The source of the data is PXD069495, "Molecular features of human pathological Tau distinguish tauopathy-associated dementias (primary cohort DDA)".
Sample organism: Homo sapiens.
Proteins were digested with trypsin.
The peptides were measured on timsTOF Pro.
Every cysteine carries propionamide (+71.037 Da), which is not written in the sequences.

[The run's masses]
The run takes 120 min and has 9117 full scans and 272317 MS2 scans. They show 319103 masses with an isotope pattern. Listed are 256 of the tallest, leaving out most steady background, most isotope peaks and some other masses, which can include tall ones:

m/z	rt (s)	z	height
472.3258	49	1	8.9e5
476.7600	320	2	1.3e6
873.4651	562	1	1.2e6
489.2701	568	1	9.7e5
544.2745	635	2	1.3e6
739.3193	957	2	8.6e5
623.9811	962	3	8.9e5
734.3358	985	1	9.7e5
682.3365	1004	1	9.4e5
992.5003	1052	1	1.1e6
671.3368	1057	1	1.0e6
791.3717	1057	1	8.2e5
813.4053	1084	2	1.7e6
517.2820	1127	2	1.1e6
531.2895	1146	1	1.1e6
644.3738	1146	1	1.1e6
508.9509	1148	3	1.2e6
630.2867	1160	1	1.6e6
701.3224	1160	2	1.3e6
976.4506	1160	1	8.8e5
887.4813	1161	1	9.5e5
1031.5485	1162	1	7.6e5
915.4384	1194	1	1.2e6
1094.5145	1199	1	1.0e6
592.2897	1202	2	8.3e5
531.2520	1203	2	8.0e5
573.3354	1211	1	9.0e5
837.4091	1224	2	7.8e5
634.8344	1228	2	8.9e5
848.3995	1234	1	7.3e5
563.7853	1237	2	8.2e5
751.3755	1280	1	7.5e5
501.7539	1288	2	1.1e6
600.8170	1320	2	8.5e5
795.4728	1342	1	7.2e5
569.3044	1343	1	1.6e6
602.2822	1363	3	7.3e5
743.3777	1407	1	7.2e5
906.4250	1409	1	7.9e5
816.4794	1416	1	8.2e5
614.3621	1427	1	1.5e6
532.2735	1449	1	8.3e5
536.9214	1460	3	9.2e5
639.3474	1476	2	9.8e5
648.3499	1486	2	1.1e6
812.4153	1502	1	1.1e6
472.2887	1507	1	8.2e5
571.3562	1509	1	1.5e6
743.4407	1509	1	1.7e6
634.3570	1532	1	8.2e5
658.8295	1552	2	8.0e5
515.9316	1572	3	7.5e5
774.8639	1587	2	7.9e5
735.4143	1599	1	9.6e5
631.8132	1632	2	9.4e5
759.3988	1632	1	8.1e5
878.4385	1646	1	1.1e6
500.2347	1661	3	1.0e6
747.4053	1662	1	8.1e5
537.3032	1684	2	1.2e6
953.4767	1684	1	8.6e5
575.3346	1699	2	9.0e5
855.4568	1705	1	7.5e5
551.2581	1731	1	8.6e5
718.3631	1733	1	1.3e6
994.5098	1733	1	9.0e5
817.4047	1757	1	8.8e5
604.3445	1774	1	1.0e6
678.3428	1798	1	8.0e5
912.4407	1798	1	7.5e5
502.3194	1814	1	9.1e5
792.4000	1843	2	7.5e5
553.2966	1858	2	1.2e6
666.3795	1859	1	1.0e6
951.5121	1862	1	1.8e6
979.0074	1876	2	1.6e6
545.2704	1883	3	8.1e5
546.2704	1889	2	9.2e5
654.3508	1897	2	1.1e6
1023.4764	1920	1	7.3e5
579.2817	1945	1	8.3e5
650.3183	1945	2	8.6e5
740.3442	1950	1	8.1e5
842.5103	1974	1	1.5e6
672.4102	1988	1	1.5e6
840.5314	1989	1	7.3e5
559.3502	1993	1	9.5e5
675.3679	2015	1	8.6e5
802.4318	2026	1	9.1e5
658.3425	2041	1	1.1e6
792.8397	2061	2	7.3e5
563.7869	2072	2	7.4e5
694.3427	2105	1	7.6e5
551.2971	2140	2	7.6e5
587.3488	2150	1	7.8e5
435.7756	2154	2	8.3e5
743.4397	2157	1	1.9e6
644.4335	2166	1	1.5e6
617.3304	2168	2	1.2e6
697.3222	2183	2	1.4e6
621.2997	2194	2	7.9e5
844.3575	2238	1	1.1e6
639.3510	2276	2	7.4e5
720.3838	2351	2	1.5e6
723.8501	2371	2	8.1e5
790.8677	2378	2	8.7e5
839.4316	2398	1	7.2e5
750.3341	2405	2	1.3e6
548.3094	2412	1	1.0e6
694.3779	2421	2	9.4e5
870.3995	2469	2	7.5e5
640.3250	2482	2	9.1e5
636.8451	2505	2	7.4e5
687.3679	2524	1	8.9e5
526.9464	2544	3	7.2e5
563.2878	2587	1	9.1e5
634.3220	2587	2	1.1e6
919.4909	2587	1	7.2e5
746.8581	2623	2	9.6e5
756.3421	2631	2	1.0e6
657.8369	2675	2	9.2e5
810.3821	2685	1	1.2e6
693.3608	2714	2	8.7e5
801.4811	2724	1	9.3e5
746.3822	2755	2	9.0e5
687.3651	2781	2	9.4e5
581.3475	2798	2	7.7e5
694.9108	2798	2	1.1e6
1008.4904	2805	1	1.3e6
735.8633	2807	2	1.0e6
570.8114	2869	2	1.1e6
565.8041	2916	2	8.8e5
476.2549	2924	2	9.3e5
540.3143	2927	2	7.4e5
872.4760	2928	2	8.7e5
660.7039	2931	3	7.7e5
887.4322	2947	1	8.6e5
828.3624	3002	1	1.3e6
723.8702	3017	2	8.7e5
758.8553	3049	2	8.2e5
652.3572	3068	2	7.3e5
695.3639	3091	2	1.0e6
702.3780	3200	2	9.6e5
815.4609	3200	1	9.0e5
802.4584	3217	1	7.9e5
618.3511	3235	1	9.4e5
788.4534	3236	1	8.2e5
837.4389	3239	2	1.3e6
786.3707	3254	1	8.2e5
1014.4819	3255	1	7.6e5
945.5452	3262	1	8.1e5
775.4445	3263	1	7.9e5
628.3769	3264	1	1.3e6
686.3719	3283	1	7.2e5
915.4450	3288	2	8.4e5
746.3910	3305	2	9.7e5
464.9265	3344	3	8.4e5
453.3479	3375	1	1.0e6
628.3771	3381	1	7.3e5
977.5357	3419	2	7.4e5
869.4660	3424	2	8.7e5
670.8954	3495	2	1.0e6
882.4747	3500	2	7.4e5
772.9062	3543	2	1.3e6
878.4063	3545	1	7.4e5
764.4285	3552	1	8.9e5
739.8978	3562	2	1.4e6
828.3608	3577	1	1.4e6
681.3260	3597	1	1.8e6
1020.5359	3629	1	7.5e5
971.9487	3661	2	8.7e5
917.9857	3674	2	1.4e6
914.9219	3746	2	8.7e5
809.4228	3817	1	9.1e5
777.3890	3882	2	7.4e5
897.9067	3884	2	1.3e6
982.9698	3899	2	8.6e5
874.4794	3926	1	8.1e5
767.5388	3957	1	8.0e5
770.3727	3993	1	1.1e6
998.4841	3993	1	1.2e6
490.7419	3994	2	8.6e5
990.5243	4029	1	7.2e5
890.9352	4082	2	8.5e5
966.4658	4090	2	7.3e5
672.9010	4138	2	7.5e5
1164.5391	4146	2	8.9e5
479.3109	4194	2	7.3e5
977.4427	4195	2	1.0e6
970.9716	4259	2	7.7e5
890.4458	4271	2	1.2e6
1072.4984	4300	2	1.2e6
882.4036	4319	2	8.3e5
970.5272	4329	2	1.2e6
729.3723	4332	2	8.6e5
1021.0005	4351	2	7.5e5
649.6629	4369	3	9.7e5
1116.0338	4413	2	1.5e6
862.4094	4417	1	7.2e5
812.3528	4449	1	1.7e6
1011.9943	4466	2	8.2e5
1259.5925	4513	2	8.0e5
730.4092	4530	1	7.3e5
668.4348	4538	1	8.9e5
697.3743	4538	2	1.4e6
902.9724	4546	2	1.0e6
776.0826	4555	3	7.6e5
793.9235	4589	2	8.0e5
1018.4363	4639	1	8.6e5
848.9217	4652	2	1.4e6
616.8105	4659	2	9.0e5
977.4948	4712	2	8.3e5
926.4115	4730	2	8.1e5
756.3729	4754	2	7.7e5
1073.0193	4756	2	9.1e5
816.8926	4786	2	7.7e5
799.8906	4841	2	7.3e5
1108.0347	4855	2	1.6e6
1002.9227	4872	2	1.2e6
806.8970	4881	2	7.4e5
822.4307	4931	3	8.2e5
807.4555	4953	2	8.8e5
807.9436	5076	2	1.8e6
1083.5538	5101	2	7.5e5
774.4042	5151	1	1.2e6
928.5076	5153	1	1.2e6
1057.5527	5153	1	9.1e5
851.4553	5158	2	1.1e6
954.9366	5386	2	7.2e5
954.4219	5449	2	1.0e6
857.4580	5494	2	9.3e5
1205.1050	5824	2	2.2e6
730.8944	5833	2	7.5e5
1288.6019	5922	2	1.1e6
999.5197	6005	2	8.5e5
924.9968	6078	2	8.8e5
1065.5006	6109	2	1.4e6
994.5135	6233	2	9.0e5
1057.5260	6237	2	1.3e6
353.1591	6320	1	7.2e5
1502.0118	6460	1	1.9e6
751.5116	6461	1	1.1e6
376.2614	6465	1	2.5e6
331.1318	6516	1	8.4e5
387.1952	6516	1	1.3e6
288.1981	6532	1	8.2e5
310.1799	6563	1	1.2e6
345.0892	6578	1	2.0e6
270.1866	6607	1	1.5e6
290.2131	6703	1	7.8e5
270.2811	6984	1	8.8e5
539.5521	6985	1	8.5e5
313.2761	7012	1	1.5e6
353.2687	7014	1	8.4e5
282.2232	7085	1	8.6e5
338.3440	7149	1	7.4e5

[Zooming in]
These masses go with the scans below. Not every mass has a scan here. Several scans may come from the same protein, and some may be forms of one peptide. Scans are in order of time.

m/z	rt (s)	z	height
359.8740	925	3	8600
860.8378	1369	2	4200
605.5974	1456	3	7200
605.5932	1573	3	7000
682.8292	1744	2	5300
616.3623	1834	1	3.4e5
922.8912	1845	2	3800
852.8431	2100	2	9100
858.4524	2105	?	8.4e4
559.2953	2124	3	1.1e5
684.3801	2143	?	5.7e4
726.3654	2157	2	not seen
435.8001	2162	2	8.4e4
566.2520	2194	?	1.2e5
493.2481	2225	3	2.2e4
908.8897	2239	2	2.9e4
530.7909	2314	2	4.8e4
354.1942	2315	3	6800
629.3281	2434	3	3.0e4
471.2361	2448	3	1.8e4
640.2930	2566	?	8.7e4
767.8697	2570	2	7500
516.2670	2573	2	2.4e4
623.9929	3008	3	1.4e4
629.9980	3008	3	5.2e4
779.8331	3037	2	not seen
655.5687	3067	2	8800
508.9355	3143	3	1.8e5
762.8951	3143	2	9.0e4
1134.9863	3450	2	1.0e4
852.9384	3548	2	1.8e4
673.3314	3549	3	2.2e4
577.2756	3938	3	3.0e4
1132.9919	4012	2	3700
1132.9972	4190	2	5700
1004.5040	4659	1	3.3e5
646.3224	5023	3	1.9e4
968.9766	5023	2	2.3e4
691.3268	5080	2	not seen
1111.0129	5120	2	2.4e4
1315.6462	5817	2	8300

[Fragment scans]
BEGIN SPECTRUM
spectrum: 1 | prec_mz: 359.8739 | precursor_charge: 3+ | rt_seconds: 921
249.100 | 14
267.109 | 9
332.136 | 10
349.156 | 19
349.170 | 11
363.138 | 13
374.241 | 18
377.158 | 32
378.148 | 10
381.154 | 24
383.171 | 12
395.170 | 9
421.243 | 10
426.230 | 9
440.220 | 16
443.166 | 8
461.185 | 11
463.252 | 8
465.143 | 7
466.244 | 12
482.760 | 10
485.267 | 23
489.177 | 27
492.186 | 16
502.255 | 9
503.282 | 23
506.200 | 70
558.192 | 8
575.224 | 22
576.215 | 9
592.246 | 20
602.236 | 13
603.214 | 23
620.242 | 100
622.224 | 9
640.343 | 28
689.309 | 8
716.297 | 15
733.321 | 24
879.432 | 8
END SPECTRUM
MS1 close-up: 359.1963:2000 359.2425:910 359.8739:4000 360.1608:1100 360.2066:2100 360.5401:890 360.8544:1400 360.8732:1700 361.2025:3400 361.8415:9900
Annotated peaks: no assignments
Call: unknown

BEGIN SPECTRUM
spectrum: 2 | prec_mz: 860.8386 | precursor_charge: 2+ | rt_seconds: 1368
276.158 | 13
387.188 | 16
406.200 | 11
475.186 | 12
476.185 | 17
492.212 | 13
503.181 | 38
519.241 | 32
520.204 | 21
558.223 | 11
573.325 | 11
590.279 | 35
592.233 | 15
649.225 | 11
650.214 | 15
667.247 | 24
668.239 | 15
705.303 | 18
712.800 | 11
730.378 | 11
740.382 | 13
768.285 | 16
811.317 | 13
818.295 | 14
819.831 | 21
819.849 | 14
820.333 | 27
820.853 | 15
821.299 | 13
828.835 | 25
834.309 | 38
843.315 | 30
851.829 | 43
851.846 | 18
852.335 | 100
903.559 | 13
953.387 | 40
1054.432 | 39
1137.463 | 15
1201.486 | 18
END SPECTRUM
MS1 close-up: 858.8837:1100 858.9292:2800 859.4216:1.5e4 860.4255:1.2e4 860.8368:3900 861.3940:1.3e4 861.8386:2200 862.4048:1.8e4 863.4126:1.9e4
Annotated peaks:
276.158 y2
519.241 y4
590.279 y5
705.303 y6
852.335 y7
953.387 y8
1054.432 y9
1201.486 y10
520.204 b4
667.247 b5
768.285 b6
387.188 y3-H2O
592.233 y10-H2O^2+
503.181 b4-NH3
649.225 b5-H2O
650.214 b5-NH3
492.212 a4
828.835 prec-CH4SO^2+
851.829 prec-H2O^2+
Call: QEDFM[Oxidation]TTM[Oxidation]DANEEK
Conf.: 99%
From: Spectrin beta chain, non-erythrocytic 1 (SPTBN1, Q01082)

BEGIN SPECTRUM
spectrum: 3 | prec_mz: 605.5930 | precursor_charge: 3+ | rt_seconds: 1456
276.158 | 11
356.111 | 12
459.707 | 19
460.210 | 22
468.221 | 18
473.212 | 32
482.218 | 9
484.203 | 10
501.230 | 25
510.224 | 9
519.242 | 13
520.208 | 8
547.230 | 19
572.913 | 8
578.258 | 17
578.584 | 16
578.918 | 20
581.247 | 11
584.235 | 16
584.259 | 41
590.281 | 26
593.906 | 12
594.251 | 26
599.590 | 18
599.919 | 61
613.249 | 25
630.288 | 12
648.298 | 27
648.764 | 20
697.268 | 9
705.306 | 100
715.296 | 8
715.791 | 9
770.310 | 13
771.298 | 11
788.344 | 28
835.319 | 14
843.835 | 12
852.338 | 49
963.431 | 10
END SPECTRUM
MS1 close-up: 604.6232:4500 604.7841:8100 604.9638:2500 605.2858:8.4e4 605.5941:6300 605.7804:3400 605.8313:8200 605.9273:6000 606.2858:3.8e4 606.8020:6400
Annotated peaks:
276.158 y2
519.242 y4
590.281 y5
705.306 y6
852.338 y7
584.235 y10^2+
715.296 y12^2+
520.208 y13^3+
843.835 y14^2+
501.230 b4
648.298 b5
963.431 b8
482.218 b8^2+
613.249 b10^2+
648.764 b11^2+
770.310 b13^2+
788.344 y7-CH4SO
835.319 y7-NH3
771.298 y13-NH3^2+
484.203 b4-NH3
630.288 b5-H2O
473.212 b8-H2O^2+
547.230 b9-NH3^2+
697.268 b12-NH3^2+
584.259 prec-CH4SO^3+
599.590 prec-H2O^3+
599.919 prec-NH3^3+
Call: KQEDFMT[Dehydrated]TM[Oxidation]DANEEK
Conf.: 45%
Close rivals: KQEDFMTT[Dehydrated]M[Oxidation]DANEEK (prob. 45%); other (prob. 10%)
From: Spectrin beta chain, non-erythrocytic 1 (SPTBN1, Q01082)

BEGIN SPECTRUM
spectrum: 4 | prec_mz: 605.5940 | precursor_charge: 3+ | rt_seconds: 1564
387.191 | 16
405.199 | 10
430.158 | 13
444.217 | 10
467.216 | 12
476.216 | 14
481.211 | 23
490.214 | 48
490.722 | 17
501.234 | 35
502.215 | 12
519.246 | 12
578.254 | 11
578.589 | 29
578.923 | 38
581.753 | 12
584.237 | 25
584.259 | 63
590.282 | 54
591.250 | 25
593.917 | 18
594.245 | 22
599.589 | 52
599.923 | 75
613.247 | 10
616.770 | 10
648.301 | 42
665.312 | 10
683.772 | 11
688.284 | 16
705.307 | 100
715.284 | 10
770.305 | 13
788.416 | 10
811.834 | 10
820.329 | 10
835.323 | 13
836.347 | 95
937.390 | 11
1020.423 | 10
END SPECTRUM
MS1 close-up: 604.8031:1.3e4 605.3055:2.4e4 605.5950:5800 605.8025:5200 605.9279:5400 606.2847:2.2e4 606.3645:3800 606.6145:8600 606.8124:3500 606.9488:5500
Relative to scan 2, this peptide measures about 94.10 Da heavier. Shared peaks include scan 2's y4, y5 and y6.
Annotated peaks:
405.199 y3
519.246 y4
590.282 y5
705.307 y6
836.347 y7
937.390 y8
1020.423 y9
584.237 y10^2+
715.284 y12^2+
501.234 b4
648.301 b5
490.214 b8^2+
613.247 b10^2+
770.305 b13^2+
387.191 y3-H2O
502.215 y4-NH3
688.284 y6-NH3
835.323 y14-NH3^2+
481.211 b8-H2O^2+
584.259 prec-CH4SO^3+
599.589 prec-H2O^3+
599.923 prec-NH3^3+
430.158 int. DANE
Call: KQEDFM[Oxidation]T[Dehydrated]TMDANEEK
Conf.: 75%
Close rivals: KQEDFM[Oxidation]TT[Dehydrated]MDANEEK (prob. 15%)
From: Spectrin beta chain, non-erythrocytic 1 (SPTBN1, Q01082)

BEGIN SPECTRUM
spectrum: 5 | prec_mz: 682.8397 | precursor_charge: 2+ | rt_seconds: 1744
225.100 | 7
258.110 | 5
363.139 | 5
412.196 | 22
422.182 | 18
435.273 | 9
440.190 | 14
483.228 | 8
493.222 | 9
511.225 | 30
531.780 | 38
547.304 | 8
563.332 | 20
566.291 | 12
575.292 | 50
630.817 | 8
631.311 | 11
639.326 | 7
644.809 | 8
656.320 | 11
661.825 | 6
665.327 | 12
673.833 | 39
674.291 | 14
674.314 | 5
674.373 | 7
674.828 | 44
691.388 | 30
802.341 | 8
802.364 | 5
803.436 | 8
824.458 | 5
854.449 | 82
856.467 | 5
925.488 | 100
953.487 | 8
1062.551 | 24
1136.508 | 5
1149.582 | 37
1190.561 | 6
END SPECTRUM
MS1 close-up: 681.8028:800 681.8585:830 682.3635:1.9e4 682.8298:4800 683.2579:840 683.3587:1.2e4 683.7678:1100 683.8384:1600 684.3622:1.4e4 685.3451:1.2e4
Annotated peaks:
435.273 y3
563.332 y4
691.388 y5
854.449 y6
925.488 y7
1062.551 y8
531.780 y8^2+
1149.582 y9
575.292 y9^2+
639.326 y10^2+
440.190 b4
511.225 b5
674.291 b6
802.341 b7
1190.561 b10
566.291 y9-H2O^2+
630.817 y10-NH3^2+
422.182 b4-H2O
493.222 b5-H2O
412.196 a4
673.833 prec-H2O^2+
225.100 int. SH
Call: SQSHAYQQFLR
Conf.: 99%
From: Spectrin beta chain, non-erythrocytic 1 (SPTBN1, Q01082)

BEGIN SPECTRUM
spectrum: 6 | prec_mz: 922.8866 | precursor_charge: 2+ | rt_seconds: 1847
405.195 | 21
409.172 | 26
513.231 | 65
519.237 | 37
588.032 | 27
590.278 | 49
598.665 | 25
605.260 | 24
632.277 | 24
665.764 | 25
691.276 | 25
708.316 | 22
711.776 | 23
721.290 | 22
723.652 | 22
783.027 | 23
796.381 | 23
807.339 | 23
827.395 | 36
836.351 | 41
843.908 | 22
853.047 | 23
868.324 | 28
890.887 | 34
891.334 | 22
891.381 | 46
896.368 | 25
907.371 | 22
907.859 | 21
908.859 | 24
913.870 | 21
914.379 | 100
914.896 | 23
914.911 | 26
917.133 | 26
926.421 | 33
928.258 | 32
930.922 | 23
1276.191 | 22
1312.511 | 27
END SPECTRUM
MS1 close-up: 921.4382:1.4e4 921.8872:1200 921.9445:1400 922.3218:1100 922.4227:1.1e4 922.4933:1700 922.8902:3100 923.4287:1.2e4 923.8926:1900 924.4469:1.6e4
Annotated peaks: no assignments
Call: none found

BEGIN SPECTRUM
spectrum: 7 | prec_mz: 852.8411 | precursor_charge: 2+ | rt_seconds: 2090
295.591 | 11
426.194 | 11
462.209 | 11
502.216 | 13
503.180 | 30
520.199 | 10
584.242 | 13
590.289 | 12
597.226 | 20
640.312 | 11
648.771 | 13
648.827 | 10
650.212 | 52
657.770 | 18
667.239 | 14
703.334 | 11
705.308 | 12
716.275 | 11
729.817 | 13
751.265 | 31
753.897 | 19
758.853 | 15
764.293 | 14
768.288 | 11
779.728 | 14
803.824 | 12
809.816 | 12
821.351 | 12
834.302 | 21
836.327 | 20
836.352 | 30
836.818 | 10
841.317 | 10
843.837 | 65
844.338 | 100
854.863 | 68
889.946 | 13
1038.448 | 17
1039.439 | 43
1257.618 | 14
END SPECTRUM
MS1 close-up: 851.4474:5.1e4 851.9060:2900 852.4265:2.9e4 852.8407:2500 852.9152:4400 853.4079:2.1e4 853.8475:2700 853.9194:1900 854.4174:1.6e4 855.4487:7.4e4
Relative to scan 2, the neutral mass is about 16.00 Da lighter. The peaks in common include that scan's b4, b5, b6, y5 and y6. Shifted by that mass: scan 2's y7 to 836.352, y9 to 1038.448.
Annotated peaks:
590.289 y5
705.308 y6
836.352 y7
1038.448 y9
520.199 b4
667.239 b5
768.288 b6
502.216 y4-NH3
584.242 y10-H2O^2+
657.770 y11-H2O^2+
503.180 b4-NH3
650.212 b5-NH3
751.265 b6-NH3
843.837 prec-H2O^2+
844.338 prec-NH3^2+
Call: QEDFM[Oxidation]TTMDANEEK
Conf.: 90%
From: Spectrin beta chain, non-erythrocytic 1 (SPTBN1, Q01082)

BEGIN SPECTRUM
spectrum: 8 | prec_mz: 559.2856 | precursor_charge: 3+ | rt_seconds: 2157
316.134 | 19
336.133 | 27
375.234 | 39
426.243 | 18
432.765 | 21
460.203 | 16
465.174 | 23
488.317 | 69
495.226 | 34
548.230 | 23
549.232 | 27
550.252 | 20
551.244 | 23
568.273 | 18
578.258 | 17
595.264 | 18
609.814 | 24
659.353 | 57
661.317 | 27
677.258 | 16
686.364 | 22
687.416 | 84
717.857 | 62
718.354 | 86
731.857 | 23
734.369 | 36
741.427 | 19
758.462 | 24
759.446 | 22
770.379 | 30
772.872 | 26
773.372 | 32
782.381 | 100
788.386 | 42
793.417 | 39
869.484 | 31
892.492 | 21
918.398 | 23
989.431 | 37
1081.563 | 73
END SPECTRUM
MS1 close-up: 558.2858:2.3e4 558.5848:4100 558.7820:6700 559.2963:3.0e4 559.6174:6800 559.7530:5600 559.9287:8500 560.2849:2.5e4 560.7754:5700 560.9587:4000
Annotated peaks:
375.234 y3
488.317 y4
687.416 y6
758.462 y7
578.258 b5
918.398 b8
989.431 b9
495.226 b9^2+
741.427 y7-NH3
869.484 y8-NH3
1081.563 y10-NH3
609.814 y11-NH3^2+
772.872 y14-H2O^2+
773.372 y14-NH3^2+
550.252 b10-H2O^2+
336.133 int. S[Dehydrated]EH
465.174 int. ES[Dehydrated]EH
Call: LES[Dehydrated]EHPDQAQAILSR
Conf.: 15%
Close rivals: LE[Dehydrated]SEHPDQAQAILSR (prob. 10%); LESE[Dehydrated]HPDQAQAILSR (prob. 10%); other (prob. 65%)
From: Spectrin beta chain, non-erythrocytic 1 (SPTBN1, Q01082), if the peptide is right

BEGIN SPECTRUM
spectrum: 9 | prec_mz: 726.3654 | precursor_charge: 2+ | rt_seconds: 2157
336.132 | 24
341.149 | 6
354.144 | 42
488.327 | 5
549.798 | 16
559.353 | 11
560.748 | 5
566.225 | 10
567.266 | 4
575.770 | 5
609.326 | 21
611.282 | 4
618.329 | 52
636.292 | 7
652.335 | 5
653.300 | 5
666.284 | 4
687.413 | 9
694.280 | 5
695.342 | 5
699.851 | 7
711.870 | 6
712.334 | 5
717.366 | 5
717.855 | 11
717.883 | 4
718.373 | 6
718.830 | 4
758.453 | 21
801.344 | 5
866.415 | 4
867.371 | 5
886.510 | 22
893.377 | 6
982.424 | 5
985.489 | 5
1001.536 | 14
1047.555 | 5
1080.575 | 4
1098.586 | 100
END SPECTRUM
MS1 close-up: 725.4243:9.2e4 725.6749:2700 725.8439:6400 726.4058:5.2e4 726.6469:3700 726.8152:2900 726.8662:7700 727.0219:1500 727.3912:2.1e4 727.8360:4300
Annotated peaks:
488.327 y4
559.353 y5
687.413 y6
758.453 y7
886.510 y8
1001.536 y9
1098.586 y10
549.798 y10^2+
618.329 y11^2+
354.144 b3
566.225 b5
694.280 b6
893.377 b8
1080.575 y10-H2O
609.326 y11-H2O^2+
336.132 b3-H2O
666.284 a6
717.366 prec-H2O^2+
717.855 prec-NH3^2+
341.149 int. PDQ
611.282 int. PDQAQA
Call: SEHPDQAQAILSR
Conf.: 99%
From: Spectrin beta chain, non-erythrocytic 1 (SPTBN1, Q01082)

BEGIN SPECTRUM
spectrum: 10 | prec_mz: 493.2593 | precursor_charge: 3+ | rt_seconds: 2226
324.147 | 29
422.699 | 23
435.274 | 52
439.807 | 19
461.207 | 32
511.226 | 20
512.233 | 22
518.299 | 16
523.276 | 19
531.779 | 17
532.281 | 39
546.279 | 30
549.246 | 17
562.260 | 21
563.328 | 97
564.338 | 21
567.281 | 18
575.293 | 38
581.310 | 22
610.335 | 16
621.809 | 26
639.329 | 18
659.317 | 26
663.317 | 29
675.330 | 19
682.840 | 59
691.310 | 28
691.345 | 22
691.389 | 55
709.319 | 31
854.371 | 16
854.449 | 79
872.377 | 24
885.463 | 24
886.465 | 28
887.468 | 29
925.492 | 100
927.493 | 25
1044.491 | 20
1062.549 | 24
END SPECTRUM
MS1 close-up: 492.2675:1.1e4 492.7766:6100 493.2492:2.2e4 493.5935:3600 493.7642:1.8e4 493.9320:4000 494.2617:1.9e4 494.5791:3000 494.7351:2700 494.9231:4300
Relative to scan 5, the neutral mass is about 113.09 Da heavier. The peaks in common include scan 5's y4, y5, y6, y7, y8, y8^2+, y9^2+ and y10^2+.
Annotated peaks:
435.274 y3
563.328 y4
691.389 y5
854.449 y6
925.492 y7
1062.549 y8
531.779 y8^2+
575.293 y9^2+
639.329 y10^2+
682.840 y11^2+
Call: LSQSHAYQQFLR
Conf.: 99%
From: Spectrin beta chain, non-erythrocytic 1 (SPTBN1, Q01082)

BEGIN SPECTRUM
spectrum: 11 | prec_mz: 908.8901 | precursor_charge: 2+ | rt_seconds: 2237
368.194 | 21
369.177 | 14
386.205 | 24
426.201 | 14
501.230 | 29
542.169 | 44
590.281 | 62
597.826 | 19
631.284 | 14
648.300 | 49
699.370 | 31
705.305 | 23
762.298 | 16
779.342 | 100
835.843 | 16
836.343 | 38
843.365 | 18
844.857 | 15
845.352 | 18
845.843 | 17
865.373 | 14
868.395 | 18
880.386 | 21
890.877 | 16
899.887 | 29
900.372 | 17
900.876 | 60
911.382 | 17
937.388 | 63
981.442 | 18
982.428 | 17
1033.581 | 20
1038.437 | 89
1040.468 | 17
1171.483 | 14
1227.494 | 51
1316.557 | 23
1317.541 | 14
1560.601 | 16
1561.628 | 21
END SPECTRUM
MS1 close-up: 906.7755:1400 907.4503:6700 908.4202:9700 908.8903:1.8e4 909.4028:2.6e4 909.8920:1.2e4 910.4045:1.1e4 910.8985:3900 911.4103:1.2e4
Compared with scan 7, this peptide measures about 112.10 Da heavier. The peaks in common include that scan's y5, y6, y7 and y9. Moved by the same mass: that scan's b5 to 779.342 (b6 here), b6 to 880.386 (b7 here).
Annotated peaks:
590.281 y5
705.305 y6
836.343 y7
937.388 y8
1038.437 y9
1316.557 y11
1560.601 y13
844.857 y14^2+
386.205 b3
501.230 b4
648.300 b5
779.342 b6
880.386 b7
981.442 b8
1227.494 b10
835.843 b14^2+
368.194 b3-H2O
369.177 b3-NH3
631.284 b5-NH3
762.298 b6-NH3
899.887 prec-H2O^2+
900.372 prec-NH3^2+
845.352 y14^2+ isotope
Call: KQEDFMTTMDANEEK
Conf.: 99%
From: Spectrin beta chain, non-erythrocytic 1 (SPTBN1, Q01082)

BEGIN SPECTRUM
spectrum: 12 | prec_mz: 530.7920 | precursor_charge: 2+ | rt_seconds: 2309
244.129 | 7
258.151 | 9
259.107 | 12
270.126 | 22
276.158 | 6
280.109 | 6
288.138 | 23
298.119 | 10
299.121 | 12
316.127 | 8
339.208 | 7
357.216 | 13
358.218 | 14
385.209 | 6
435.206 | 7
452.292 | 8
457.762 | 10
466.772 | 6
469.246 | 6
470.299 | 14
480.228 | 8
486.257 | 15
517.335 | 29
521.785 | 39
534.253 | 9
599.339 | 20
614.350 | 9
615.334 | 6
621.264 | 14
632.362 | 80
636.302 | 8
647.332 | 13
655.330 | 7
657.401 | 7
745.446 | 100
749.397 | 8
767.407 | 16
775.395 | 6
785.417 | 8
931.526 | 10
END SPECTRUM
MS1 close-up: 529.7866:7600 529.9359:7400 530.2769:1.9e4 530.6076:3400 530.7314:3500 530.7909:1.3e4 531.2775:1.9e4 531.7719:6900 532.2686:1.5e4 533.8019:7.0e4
Annotated peaks:
276.158 y2
517.335 y4
632.362 y5
745.446 y6
931.526 y7
316.127 b2
785.417 b6
614.350 y5-H2O
615.334 y5-NH3
298.119 b2-H2O
767.407 b6-H2O
288.138 a2
521.785 prec-H2O^2+
244.129 int. DK
357.216 int. LDK
470.299 int. LDKI
486.257 int. DKIE
Call: EWLDKIEK
Conf.: 99%
From: Spectrin beta chain, non-erythrocytic 1 (SPTBN1, Q01082)

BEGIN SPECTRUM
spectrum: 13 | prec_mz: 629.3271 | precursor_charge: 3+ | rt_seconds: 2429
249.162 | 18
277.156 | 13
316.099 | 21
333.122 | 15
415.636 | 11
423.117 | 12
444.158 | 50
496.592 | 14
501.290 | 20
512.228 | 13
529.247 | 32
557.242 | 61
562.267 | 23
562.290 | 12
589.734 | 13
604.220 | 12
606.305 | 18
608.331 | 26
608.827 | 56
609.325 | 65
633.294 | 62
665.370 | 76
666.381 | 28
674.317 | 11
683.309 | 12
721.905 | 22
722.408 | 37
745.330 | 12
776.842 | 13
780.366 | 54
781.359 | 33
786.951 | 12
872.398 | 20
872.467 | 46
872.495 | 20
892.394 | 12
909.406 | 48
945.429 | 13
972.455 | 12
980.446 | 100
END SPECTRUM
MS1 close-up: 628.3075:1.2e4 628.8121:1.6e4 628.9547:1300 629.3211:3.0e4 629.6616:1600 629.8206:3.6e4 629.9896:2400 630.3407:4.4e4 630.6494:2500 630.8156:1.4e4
Annotated peaks:
872.467 y8
608.827 y11^2+
665.370 y12^2+
721.905 y13^2+
316.099 b3
444.158 b4
557.242 b5
529.247 a5
333.122 int. GM[Oxidation]Q
609.325 y11^2+ isotope
722.408 y13^2+ isotope
Call: [Glu->pyro-Glu]-EGM[Oxidation]QLISEKPETEAVVK
Conf.: 40%
Close rivals: other (prob. 60%)
From: Spectrin beta chain, non-erythrocytic 1 (SPTBN1, Q01082), if the peptide is right

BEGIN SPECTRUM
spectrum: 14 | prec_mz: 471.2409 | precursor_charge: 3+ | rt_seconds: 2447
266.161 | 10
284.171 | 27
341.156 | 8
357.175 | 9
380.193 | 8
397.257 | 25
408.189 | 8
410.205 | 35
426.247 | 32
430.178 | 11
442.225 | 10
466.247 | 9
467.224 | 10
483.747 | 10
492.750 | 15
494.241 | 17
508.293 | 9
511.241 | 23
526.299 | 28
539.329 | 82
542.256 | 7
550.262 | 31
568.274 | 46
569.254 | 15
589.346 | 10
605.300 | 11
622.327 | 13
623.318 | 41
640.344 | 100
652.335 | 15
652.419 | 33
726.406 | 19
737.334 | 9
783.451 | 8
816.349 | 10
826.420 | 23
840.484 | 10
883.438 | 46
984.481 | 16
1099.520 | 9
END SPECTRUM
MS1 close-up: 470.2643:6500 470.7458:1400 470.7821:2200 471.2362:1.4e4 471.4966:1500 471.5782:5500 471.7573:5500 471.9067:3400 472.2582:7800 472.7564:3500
Annotated peaks:
284.171 y2
397.257 y3
526.299 y4
640.344 y5
826.420 y6
883.438 y7
442.225 y7^2+
984.481 y8
492.750 y8^2+
1099.520 y9
550.262 y9^2+
266.161 y2-H2O
508.293 y4-H2O
622.327 y5-H2O
623.318 y5-NH3
483.747 y8-H2O^2+
410.205 b4-H2O
511.241 b5-H2O
568.274 b6-H2O
569.254 b6-NH3
357.175 int. NEL
380.193 int. ELH
Call: QALDTGWNELHK
Conf.: 99%
From: Spectrin beta chain, non-erythrocytic 1 (SPTBN1, Q01082)

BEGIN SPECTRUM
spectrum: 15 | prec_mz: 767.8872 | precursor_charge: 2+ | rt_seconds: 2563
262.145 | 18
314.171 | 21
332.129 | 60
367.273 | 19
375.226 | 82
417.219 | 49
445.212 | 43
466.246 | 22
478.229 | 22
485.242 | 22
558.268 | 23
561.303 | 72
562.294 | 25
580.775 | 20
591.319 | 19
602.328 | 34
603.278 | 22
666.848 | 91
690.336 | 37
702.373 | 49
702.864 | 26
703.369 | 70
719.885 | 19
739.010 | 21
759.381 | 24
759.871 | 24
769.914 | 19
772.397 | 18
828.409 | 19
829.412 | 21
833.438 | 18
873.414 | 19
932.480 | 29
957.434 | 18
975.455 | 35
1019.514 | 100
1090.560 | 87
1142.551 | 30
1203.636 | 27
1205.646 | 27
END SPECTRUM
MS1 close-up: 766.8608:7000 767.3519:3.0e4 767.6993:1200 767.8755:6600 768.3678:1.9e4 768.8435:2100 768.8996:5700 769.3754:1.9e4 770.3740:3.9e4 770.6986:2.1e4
Annotated peaks:
375.226 y3
561.303 y4
690.336 y5
932.480 y7
1019.514 y8
1090.560 y9
1203.636 y10
602.328 y10^2+
666.848 y11^2+
702.373 y12^2+
332.129 b3
445.212 b4
603.278 b6
580.775 b10^2+
957.434 b9-NH3
1142.551 b10-H2O
417.219 a4
759.381 prec-NH3^2+
314.171 int. AEL
558.268 int. NKEW
Call: MAELASNKEWLDK
Conf.: 99%
From: Spectrin beta chain, non-erythrocytic 1 (SPTBN1, Q01082)

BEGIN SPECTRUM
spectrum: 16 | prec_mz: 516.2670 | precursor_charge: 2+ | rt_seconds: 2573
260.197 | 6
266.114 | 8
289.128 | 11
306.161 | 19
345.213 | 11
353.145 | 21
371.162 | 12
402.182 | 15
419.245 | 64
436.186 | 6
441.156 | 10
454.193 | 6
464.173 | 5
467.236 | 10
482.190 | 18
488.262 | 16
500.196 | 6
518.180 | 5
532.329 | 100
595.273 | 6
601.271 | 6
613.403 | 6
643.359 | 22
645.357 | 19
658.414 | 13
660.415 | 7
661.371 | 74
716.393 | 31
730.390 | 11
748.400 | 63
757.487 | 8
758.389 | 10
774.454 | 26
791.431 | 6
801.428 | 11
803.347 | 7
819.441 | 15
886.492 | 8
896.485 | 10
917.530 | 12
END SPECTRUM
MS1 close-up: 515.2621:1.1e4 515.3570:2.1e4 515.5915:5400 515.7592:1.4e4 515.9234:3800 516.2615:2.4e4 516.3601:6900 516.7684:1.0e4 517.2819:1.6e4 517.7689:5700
Annotated peaks:
306.161 y2
419.245 y3
532.329 y4
661.371 y5
748.400 y6
819.441 y7
371.162 b4
500.196 b5
643.359 y5-H2O
730.390 y6-H2O
801.428 y7-H2O
266.114 b3-H2O
353.145 b4-H2O
482.190 b5-H2O
595.273 b6-H2O
Call: ET[Dehydrated]ASELLMR
Conf.: 60%
Close rivals: E[Dehydrated]TASELLMR (prob. 30%)
From: Spectrin beta chain, non-erythrocytic 1 (SPTBN1, Q01082)

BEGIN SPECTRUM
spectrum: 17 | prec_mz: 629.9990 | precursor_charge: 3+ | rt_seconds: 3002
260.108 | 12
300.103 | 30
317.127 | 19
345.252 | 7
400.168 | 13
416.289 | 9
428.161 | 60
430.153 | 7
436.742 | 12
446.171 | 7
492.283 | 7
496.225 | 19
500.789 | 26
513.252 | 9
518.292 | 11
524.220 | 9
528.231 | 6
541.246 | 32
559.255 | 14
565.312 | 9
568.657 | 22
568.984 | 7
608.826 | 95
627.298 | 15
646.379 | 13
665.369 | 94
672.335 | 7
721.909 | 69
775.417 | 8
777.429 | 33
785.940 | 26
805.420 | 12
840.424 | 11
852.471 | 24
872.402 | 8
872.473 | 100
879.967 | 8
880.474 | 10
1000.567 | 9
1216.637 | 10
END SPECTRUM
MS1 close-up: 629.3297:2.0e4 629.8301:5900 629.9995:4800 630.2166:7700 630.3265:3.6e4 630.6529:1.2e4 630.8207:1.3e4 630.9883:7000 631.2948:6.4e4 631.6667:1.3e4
Annotated peaks:
345.252 y3
416.289 y4
646.379 y6
775.417 y7
872.473 y8
436.742 y8^2+
1000.567 y9
500.789 y9^2+
565.312 y10^2+
1216.637 y11
608.826 y11^2+
665.369 y12^2+
721.909 y13^2+
785.940 y14^2+
879.967 y16^2+
446.171 b4
559.255 b5
672.335 b6
777.429 y14-NH3^2+
300.103 b3-H2O
428.161 b4-H2O
541.246 b5-H2O
260.108 int. MQ
317.127 int. GMQ
528.231 int. PETEA
627.298 int. PETEAV
880.474 y16^2+ isotope
Call: EGMQLISEKPETEAVVK
Conf.: 99%
From: Spectrin beta chain, non-erythrocytic 1 (SPTBN1, Q01082)

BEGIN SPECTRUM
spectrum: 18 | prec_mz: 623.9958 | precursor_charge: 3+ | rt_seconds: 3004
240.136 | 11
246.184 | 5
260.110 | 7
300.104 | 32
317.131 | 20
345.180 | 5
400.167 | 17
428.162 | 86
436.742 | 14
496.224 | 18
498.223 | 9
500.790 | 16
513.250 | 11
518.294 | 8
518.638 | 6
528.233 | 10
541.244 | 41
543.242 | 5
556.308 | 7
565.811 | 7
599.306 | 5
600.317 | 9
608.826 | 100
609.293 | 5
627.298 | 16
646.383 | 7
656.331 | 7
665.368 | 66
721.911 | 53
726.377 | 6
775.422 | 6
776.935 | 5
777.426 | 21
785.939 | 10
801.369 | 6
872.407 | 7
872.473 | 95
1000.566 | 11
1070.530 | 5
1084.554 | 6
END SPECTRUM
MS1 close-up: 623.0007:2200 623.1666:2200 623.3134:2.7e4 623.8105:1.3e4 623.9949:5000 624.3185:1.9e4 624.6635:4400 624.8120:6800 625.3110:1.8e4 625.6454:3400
Compared with scan 17, the neutral mass is about 18.01 Da lighter. The peaks in common include scan 17's y8, y8^2+, y9, y9^2+, y11^2+, y12^2+, y13^2+ and y14^2+. Moved by the same mass: scan 17's b4 to 428.162, b5 to 541.244.
Annotated peaks:
246.184 y2
646.383 y6
775.422 y7
872.473 y8
436.742 y8^2+
1000.566 y9
500.790 y9^2+
608.826 y11^2+
665.368 y12^2+
721.911 y13^2+
785.939 y14^2+
300.104 b3
428.162 b4
541.244 b5
556.308 y10-H2O^2+
600.317 y11-NH3^2+
776.935 y14-H2O^2+
777.426 y14-NH3^2+
400.167 a4
513.250 a5
317.131 int. GMQ
345.180 int. SEK
528.233 int. PETEA
627.298 int. PETEAV
Call: [Glu->pyro-Glu]-EGMQLISEKPETEAVVK
Conf.: 75%
Close rivals: other (prob. 25%)
From: Spectrin beta chain, non-erythrocytic 1 (SPTBN1, Q01082), if the peptide is right

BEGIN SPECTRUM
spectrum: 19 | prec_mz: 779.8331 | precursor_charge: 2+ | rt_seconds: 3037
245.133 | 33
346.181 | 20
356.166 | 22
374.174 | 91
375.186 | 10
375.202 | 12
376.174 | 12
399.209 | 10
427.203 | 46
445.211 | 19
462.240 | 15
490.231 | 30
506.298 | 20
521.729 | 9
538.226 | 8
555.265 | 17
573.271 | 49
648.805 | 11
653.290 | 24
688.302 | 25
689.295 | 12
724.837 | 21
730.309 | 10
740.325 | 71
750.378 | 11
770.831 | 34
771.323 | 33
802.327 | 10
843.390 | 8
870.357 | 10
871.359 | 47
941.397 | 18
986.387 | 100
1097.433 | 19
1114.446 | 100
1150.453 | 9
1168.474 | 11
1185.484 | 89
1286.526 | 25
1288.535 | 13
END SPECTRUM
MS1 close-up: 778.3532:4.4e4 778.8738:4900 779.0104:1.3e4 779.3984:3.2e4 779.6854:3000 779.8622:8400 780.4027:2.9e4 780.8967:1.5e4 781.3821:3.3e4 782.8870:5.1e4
Annotated peaks:
375.202 y3
490.231 y4
653.290 y5
740.325 y6
871.359 y7
986.387 y8
1114.446 y9
1185.484 y10
1286.526 y11
374.174 b3
445.211 b4
573.271 b5
688.302 b6
1097.433 y9-NH3
356.166 b3-H2O
427.203 b4-H2O
555.265 b5-H2O
245.133 a2
346.181 a3
770.831 prec-H2O^2+
771.323 prec-NH3^2+
Call: [Formyl]-MLTAQDMSYDEAR
Conf.: 90%
From: Spectrin beta chain, non-erythrocytic 1 (SPTBN1, Q01082)

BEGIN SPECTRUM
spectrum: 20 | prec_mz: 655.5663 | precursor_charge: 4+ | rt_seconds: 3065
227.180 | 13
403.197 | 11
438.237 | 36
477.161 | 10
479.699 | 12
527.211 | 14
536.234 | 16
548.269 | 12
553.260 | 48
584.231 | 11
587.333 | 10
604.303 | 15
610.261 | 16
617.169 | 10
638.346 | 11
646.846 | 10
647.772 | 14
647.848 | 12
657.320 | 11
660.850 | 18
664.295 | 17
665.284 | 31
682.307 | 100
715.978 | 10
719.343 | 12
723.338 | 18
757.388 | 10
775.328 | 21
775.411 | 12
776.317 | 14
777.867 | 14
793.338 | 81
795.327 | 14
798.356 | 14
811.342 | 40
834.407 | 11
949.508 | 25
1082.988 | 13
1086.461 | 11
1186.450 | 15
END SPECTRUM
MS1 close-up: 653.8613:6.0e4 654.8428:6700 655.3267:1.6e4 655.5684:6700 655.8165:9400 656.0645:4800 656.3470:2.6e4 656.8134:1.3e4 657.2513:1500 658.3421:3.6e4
Annotated peaks: no assignments
Call: none found

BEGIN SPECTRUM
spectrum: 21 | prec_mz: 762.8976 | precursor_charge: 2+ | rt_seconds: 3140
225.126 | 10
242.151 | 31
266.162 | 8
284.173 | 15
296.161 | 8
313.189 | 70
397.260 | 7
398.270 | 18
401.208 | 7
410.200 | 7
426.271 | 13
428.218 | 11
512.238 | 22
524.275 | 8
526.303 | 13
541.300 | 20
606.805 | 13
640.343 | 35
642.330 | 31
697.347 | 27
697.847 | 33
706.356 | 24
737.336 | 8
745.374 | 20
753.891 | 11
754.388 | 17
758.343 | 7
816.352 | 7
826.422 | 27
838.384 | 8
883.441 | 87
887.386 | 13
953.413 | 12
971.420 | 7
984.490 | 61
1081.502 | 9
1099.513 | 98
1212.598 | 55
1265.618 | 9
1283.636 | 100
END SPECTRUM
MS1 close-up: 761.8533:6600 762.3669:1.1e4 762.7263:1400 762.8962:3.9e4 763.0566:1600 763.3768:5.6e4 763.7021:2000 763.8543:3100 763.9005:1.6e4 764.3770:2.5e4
Compared with scan 14, this peptide measures about 113.08 Da heavier. Recurring here: scan 14's y2, y3, y4, y5, y6, y7, y8 and y9. Moved by the same mass, divided by the ion's charge: that scan's y9^2+ to 606.805 (y10^2+ here).
Annotated peaks:
284.173 y2
397.260 y3
526.303 y4
640.343 y5
826.422 y6
883.441 y7
984.490 y8
1099.513 y9
1212.598 y10
606.805 y10^2+
1283.636 y11
642.330 y11^2+
706.356 y12^2+
242.151 b2
313.189 b3
426.271 b4
541.300 b5
266.162 y2-H2O
1081.502 y9-H2O
1265.618 y11-H2O
697.347 y12-H2O^2+
697.847 y12-NH3^2+
225.126 b2-NH3
296.161 b3-NH3
524.275 b5-NH3
753.891 prec-H2O^2+
754.388 prec-NH3^2+
428.218 int. QALD
Call: LQALDTGWNELHK
Conf.: 99%
From: Spectrin beta chain, non-erythrocytic 1 (SPTBN1, Q01082)

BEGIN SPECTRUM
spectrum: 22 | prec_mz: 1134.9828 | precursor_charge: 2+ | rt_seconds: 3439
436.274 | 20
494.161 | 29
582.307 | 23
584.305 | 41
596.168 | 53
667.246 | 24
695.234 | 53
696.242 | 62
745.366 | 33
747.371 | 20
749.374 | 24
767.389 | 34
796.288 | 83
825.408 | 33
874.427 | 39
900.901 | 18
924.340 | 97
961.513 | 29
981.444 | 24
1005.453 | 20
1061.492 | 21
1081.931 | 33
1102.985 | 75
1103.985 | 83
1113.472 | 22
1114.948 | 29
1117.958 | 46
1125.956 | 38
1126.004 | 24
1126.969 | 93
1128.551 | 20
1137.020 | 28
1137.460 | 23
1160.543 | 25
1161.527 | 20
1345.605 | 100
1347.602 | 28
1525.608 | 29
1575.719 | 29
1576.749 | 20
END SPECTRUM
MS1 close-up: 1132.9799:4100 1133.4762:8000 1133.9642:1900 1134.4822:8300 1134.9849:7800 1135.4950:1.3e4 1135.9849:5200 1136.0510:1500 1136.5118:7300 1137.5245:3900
Annotated peaks:
582.307 y4
745.366 y5
1160.543 y9
1345.605 y11
596.168 b5
695.234 b6
796.288 b7
924.340 b8
1102.985 prec-CH4SO^2+
1125.956 prec-H2O^2+
Call: DMGEM[Dioxidation]VTQGQTDAQYM[Oxidation]FLR
Conf.: 30%
Close rivals: DM[Dioxidation]GEMVTQGQTDAQYM[Oxidation]FLR (prob. 10%); other (prob. 60%)
From: Spectrin beta chain, non-erythrocytic 1 (SPTBN1, Q01082), if the peptide is right

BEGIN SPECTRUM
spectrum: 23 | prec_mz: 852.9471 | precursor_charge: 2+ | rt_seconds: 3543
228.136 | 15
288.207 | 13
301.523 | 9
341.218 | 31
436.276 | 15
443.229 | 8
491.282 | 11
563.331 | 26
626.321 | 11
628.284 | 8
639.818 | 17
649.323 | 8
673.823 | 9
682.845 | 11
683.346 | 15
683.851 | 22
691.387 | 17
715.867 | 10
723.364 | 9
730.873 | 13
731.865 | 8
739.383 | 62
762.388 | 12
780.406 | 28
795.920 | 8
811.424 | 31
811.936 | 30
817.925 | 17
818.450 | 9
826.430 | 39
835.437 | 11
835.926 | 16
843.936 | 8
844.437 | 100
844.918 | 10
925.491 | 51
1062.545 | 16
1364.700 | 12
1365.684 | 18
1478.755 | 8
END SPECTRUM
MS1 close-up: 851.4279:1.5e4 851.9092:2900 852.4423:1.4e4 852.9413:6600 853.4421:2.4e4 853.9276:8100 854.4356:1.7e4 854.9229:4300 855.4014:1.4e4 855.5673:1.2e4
Against scan 10, the neutral mass is about 227.12 Da heavier. Recurring here: that scan's y4, y5, y7, y8 and y11^2+.
Annotated peaks:
288.207 y2
563.331 y4
691.387 y5
925.491 y7
1062.545 y8
682.845 y11^2+
739.383 y12^2+
795.920 y13^2+
228.136 b2
341.218 b3
780.406 b7
673.823 y11-H2O^2+
730.873 y12-NH3^2+
626.321 b6-NH3
762.388 b7-H2O
843.936 prec-H2O^2+
844.437 prec-NH3^2+
683.346 y11^2+ isotope
683.851 y11^2+ 2nd isotope
Call: NLLSQSHAYQQFLR
Conf.: 99%
From: Spectrin beta chain, non-erythrocytic 1 (SPTBN1, Q01082)

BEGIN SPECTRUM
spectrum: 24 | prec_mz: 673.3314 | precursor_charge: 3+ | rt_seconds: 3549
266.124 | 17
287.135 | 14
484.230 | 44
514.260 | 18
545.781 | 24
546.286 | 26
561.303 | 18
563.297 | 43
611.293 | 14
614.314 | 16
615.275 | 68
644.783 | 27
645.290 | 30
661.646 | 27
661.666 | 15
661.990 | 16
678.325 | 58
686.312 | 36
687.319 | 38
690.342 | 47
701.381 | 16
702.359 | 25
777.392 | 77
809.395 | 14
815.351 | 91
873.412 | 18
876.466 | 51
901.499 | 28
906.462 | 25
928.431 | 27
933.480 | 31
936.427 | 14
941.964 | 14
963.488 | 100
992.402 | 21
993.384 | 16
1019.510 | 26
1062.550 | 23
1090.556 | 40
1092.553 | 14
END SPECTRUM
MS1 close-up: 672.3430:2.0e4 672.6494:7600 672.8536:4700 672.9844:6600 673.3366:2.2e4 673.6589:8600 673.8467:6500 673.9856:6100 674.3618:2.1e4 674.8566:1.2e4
Compared with scan 15, the neutral mass is about 483.21 Da heavier. Shared peaks include that scan's y4, y5, y8, y9 and y12^2+. Moved by the same mass: that scan's b3 to 815.351 (b7 here), b4 to 928.431 (b8 here).
Annotated peaks:
561.303 y4
690.342 y5
1019.510 y8
1090.556 y9
545.781 y9^2+
702.359 y12^2+
266.124 b2
484.230 b4
615.275 b5
686.312 b6
815.351 b7
928.431 b8
936.427 b16^2+
546.286 y9^2+ isotope
Call: HQAFMAELASNKEWLDK
Conf.: 99%
From: Spectrin beta chain, non-erythrocytic 1 (SPTBN1, Q01082)

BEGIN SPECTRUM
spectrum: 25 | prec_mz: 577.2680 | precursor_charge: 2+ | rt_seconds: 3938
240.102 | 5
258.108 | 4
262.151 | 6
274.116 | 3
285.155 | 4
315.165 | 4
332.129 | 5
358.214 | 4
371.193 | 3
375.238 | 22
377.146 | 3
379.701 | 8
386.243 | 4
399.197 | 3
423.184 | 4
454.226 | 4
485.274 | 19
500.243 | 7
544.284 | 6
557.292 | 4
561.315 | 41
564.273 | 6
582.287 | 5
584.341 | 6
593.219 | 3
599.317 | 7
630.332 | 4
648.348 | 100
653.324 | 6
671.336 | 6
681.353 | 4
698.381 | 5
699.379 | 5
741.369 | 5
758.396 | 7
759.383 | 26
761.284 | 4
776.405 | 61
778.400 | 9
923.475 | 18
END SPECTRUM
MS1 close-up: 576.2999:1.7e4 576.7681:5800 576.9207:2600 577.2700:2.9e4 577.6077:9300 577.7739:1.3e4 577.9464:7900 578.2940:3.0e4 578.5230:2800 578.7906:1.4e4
Annotated peaks:
262.151 y2
375.238 y3
561.315 y4
648.348 y5
776.405 y6
923.475 y7
593.219 b5
544.284 y4-NH3
630.332 y5-H2O
758.396 y6-H2O
759.383 y6-NH3
379.701 y6-H2O^2+
761.284 b6-H2O
Call: DDFQSWLSR
Conf.: 99%
From: Spectrin beta chain, non-erythrocytic 1 (SPTBN1, Q01082)

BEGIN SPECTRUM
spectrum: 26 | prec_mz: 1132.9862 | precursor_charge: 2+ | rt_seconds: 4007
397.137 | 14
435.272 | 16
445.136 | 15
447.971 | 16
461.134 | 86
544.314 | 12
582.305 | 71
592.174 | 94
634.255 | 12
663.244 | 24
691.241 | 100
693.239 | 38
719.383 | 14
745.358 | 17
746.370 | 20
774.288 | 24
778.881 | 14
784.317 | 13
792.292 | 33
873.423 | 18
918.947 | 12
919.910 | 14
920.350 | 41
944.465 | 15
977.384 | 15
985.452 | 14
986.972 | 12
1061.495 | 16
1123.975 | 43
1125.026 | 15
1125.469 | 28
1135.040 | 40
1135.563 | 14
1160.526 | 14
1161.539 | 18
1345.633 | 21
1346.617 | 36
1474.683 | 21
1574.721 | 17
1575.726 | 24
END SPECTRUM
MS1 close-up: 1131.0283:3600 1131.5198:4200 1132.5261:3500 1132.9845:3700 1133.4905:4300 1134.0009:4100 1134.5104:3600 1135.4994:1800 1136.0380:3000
Annotated peaks:
435.272 y3
582.305 y4
745.358 y5
873.423 y6
944.465 y7
1160.526 y9
1345.633 y11
1574.721 y13
461.134 b4
592.174 b5
691.241 b6
792.292 b7
920.350 b8
977.384 b9
774.288 b7-H2O
663.244 a6
1123.975 prec-H2O^2+
1161.539 y9 isotope
1575.726 y13 isotope
Call: [Formyl]-DMGEMVTQGQTDAQYM[Oxidation]FLR
Conf.: 90%
From: Spectrin beta chain, non-erythrocytic 1 (SPTBN1, Q01082)

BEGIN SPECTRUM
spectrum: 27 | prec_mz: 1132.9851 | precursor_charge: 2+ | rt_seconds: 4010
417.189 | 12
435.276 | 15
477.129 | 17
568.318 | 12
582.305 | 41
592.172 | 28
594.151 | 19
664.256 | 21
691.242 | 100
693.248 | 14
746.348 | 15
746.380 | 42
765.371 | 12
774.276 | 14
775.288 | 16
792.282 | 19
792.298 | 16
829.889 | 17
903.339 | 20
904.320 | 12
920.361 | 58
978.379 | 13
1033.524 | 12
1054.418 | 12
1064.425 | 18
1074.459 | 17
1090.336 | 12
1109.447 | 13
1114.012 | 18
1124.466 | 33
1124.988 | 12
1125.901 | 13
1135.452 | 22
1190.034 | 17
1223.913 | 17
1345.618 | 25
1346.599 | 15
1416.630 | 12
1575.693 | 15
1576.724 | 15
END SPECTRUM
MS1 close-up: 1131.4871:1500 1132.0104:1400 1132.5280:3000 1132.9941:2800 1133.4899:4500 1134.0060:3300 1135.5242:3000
Annotated peaks:
435.276 y3
582.305 y4
1345.618 y11
592.172 b5
691.242 b6
792.282 b7
774.276 b7-H2O
1124.466 prec-NH3^2+
Call: [Formyl]-DMGEMVTQGQTDAQYM[Oxidation]FLR
Conf.: 40%
Close rivals: other (prob. 60%)
From: Spectrin beta chain, non-erythrocytic 1 (SPTBN1, Q01082), if the peptide is right

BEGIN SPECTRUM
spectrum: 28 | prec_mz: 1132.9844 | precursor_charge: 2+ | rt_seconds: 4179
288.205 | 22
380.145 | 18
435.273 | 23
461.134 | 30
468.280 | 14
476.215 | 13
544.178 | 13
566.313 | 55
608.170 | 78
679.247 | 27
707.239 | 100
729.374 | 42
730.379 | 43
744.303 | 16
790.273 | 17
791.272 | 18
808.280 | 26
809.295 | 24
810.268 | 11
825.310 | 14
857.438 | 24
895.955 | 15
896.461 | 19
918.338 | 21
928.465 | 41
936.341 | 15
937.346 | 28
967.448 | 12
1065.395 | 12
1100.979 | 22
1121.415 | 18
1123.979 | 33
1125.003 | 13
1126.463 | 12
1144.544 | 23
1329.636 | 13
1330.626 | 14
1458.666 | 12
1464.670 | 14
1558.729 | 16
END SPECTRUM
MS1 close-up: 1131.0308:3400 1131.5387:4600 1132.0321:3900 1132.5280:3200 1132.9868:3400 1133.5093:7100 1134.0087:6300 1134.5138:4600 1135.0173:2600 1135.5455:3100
Annotated peaks:
288.205 y2
435.273 y3
566.313 y4
729.374 y5
857.438 y6
928.465 y7
1144.544 y9
1329.636 y11
1558.729 y13
967.448 y16^2+
461.134 b4
608.170 b5
707.239 b6
808.280 b7
936.341 b8
1121.415 b10
790.273 b7-H2O
918.338 b8-H2O
679.247 a6
1123.979 prec-H2O^2+
476.215 int. M[Oxidation]VTQ
Call: [Formyl]-DMGEM[Oxidation]VTQGQTDAQYMFLR
Conf.: 90%
From: Spectrin beta chain, non-erythrocytic 1 (SPTBN1, Q01082)

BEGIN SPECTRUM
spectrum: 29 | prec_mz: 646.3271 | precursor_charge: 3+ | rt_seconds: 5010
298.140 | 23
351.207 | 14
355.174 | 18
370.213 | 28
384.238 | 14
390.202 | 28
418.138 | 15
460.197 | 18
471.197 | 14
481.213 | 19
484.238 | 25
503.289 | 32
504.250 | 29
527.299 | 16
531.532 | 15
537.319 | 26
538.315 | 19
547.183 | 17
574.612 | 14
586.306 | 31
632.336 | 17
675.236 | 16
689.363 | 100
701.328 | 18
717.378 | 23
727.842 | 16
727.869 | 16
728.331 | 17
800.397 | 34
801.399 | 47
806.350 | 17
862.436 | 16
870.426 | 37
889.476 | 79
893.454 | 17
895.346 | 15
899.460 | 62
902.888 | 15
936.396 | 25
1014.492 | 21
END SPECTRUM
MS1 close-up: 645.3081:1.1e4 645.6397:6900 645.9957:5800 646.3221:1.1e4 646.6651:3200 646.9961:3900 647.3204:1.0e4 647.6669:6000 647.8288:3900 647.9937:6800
Annotated peaks:
390.202 y3
503.289 y4
689.363 y5
889.476 y7
504.250 b4
806.350 b6
418.138 int. QDC
527.299 int. LWIN
547.183 int. DCQE
Call: FLQDCQELSLWINEK
Conf.: 90%
From: Spectrin beta chain, non-erythrocytic 1 (SPTBN1, Q01082)

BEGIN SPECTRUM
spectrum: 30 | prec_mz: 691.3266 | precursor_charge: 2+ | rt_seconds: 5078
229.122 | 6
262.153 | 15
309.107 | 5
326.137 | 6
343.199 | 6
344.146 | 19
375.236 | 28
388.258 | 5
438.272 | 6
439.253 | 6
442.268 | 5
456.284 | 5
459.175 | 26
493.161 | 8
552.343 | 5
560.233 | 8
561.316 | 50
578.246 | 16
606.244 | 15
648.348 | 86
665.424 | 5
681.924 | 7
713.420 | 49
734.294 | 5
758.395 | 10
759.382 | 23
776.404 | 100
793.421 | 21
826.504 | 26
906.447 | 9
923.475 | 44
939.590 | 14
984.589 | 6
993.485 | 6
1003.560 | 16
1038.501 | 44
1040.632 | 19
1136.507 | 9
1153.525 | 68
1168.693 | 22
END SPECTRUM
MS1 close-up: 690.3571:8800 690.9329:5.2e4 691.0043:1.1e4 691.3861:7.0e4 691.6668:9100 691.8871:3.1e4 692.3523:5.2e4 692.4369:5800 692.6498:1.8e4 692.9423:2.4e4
Compared with scan 25, this peptide measures about 228.12 Da heavier. The peaks in common include scan 25's y2, y3, y4, y5, y6 and y7.
Annotated peaks:
262.153 y2
375.236 y3
561.316 y4
648.348 y5
776.404 y6
923.475 y7
1038.501 y8
1153.525 y9
229.122 b2
344.146 b3
459.175 b4
606.244 b5
734.294 b6
758.395 y6-H2O
759.382 y6-NH3
906.447 y7-NH3
1136.507 y9-NH3
326.137 b3-H2O
578.246 a5
Call: DLDDFQSWLSR
Conf.: 99%
From: Spectrin beta chain, non-erythrocytic 1 (SPTBN1, Q01082)
Probable co-eluting peptide: VLGATLLPDLIQK, charge 2, m/z 690.93; its peaks: y3 388.258, b5 442.268, y6 713.420, y7 826.504, y8 939.590, y9 1040.632, y11 1168.693

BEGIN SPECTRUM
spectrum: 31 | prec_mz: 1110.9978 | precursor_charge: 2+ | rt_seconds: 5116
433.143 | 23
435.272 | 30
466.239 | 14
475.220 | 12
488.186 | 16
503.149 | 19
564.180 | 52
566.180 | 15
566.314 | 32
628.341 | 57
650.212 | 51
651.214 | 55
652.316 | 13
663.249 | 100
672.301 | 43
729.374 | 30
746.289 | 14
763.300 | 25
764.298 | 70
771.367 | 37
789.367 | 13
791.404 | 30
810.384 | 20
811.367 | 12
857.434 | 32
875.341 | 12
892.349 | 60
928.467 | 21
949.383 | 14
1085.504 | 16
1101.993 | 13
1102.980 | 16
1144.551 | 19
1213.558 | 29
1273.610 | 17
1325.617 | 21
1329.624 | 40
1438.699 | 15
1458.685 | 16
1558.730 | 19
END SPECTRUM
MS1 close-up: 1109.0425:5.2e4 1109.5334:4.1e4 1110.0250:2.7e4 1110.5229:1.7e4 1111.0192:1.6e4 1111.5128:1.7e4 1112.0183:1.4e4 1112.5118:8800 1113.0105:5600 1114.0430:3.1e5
Relative to scan 28, the neutral mass is about 43.97 Da lighter. Shared peaks include that scan's y3, y4, y5, y6, y7, y9, y11 and y13. Shifted by that mass: scan 28's b7 to 764.298, b8 to 892.349.
Annotated peaks:
435.272 y3
566.314 y4
729.374 y5
857.434 y6
928.467 y7
1144.551 y9
1329.624 y11
1558.730 y13
433.143 b4
564.180 b5
663.249 b6
764.298 b7
892.349 b8
949.383 b9
771.367 y13-NH3^2+
746.289 b7-H2O
875.341 b8-NH3
1101.993 prec-H2O^2+
Call: DMGEMVTQGQTDAQYMFLR
Conf.: 99%
From: Spectrin beta chain, non-erythrocytic 1 (SPTBN1, Q01082)

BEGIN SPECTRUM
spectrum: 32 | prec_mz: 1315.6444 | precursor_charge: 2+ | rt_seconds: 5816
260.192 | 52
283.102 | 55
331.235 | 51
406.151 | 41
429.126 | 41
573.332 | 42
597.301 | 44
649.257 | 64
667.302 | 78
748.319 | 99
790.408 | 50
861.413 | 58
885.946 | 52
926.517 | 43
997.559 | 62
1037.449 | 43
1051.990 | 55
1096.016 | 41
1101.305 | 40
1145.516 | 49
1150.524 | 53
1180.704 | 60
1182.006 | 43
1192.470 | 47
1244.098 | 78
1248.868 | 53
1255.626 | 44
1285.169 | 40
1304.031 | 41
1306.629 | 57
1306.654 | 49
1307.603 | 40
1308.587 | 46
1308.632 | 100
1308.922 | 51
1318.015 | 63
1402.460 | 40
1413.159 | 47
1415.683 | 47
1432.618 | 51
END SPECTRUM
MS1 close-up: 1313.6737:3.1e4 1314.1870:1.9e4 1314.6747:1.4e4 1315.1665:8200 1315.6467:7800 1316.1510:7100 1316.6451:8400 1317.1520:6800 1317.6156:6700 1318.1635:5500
Annotated peaks: no assignments
Call: no confident match

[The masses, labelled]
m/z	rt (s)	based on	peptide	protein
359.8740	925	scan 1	no label	-
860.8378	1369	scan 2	QEDFM[Oxidation]TTM[Oxidation]DANEEK	SPTBN1
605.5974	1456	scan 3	KQEDFMT[Dehydrated]TM[Oxidation]DANEEK (site uncertain)	SPTBN1
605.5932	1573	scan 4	KQEDFM[Oxidation]T[Dehydrated]TMDANEEK (site uncertain)	SPTBN1
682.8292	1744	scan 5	SQSHAYQQFLR	SPTBN1
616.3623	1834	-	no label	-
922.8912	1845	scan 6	no label	-
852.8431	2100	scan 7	QEDFM[Oxidation]TTMDANEEK	SPTBN1
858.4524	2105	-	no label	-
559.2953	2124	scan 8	LES[Dehydrated]EHPDQAQAILSR (only a guess)	SPTBN1, if the peptide is right
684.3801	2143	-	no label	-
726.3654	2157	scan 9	SEHPDQAQAILSR	SPTBN1
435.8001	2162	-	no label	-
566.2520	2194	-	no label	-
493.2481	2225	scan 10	LSQSHAYQQFLR	SPTBN1
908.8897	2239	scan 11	KQEDFMTTMDANEEK	SPTBN1
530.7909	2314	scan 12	EWLDKIEK	SPTBN1
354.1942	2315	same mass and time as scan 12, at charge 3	EWLDKIEK	SPTBN1
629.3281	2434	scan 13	[Glu->pyro-Glu]-EGM[Oxidation]QLISEKPETEAVVK (only a guess)	SPTBN1, if the peptide is right
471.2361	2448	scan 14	QALDTGWNELHK	SPTBN1
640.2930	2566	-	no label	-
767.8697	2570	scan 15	MAELASNKEWLDK	SPTBN1
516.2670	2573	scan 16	ET[Dehydrated]ASELLMR (site uncertain)	SPTBN1
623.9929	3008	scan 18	[Glu->pyro-Glu]-EGMQLISEKPETEAVVK (uncertain)	SPTBN1, if the peptide is right
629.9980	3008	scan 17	EGMQLISEKPETEAVVK	SPTBN1
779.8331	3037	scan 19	[Formyl]-MLTAQDMSYDEAR	SPTBN1
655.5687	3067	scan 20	no label	-
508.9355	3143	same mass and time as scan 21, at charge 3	LQALDTGWNELHK	SPTBN1
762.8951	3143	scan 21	LQALDTGWNELHK	SPTBN1
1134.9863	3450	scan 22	DMGEM[Dioxidation]VTQGQTDAQYM[Oxidation]FLR (only a guess)	SPTBN1, if the peptide is right
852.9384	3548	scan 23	NLLSQSHAYQQFLR	SPTBN1
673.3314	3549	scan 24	HQAFMAELASNKEWLDK	SPTBN1
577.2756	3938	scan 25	DDFQSWLSR	SPTBN1
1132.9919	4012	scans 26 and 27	[Formyl]-DMGEMVTQGQTDAQYM[Oxidation]FLR	SPTBN1
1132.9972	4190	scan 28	[Formyl]-DMGEM[Oxidation]VTQGQTDAQYMFLR	SPTBN1
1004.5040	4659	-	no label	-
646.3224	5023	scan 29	FLQDCQELSLWINEK	SPTBN1
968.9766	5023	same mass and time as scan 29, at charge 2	FLQDCQELSLWINEK	SPTBN1
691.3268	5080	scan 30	DLDDFQSWLSR	SPTBN1
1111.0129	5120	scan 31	DMGEMVTQGQTDAQYMFLR	SPTBN1
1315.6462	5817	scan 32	no label	-

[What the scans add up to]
- Scans 2, 3, 4, 5, 7, 9, 10, 11, 12, 14, 15, 16, 17, 19, 21, 23, 24, 25, 26, 28, 29, 30 and 31: 18 peptides of Spectrin beta chain, non-erythrocytic 1 (SPTBN1, Q01082). These scans cover residues 1024-1036, 1070-1080, 1123-1141, 1144-1156, 1163-1176, 1210-1224, 1262-1270, 1280-1307 and 1316-1352 of its 2364 residues. Scans 8, 13, 18, 22 and 27 may belong here too.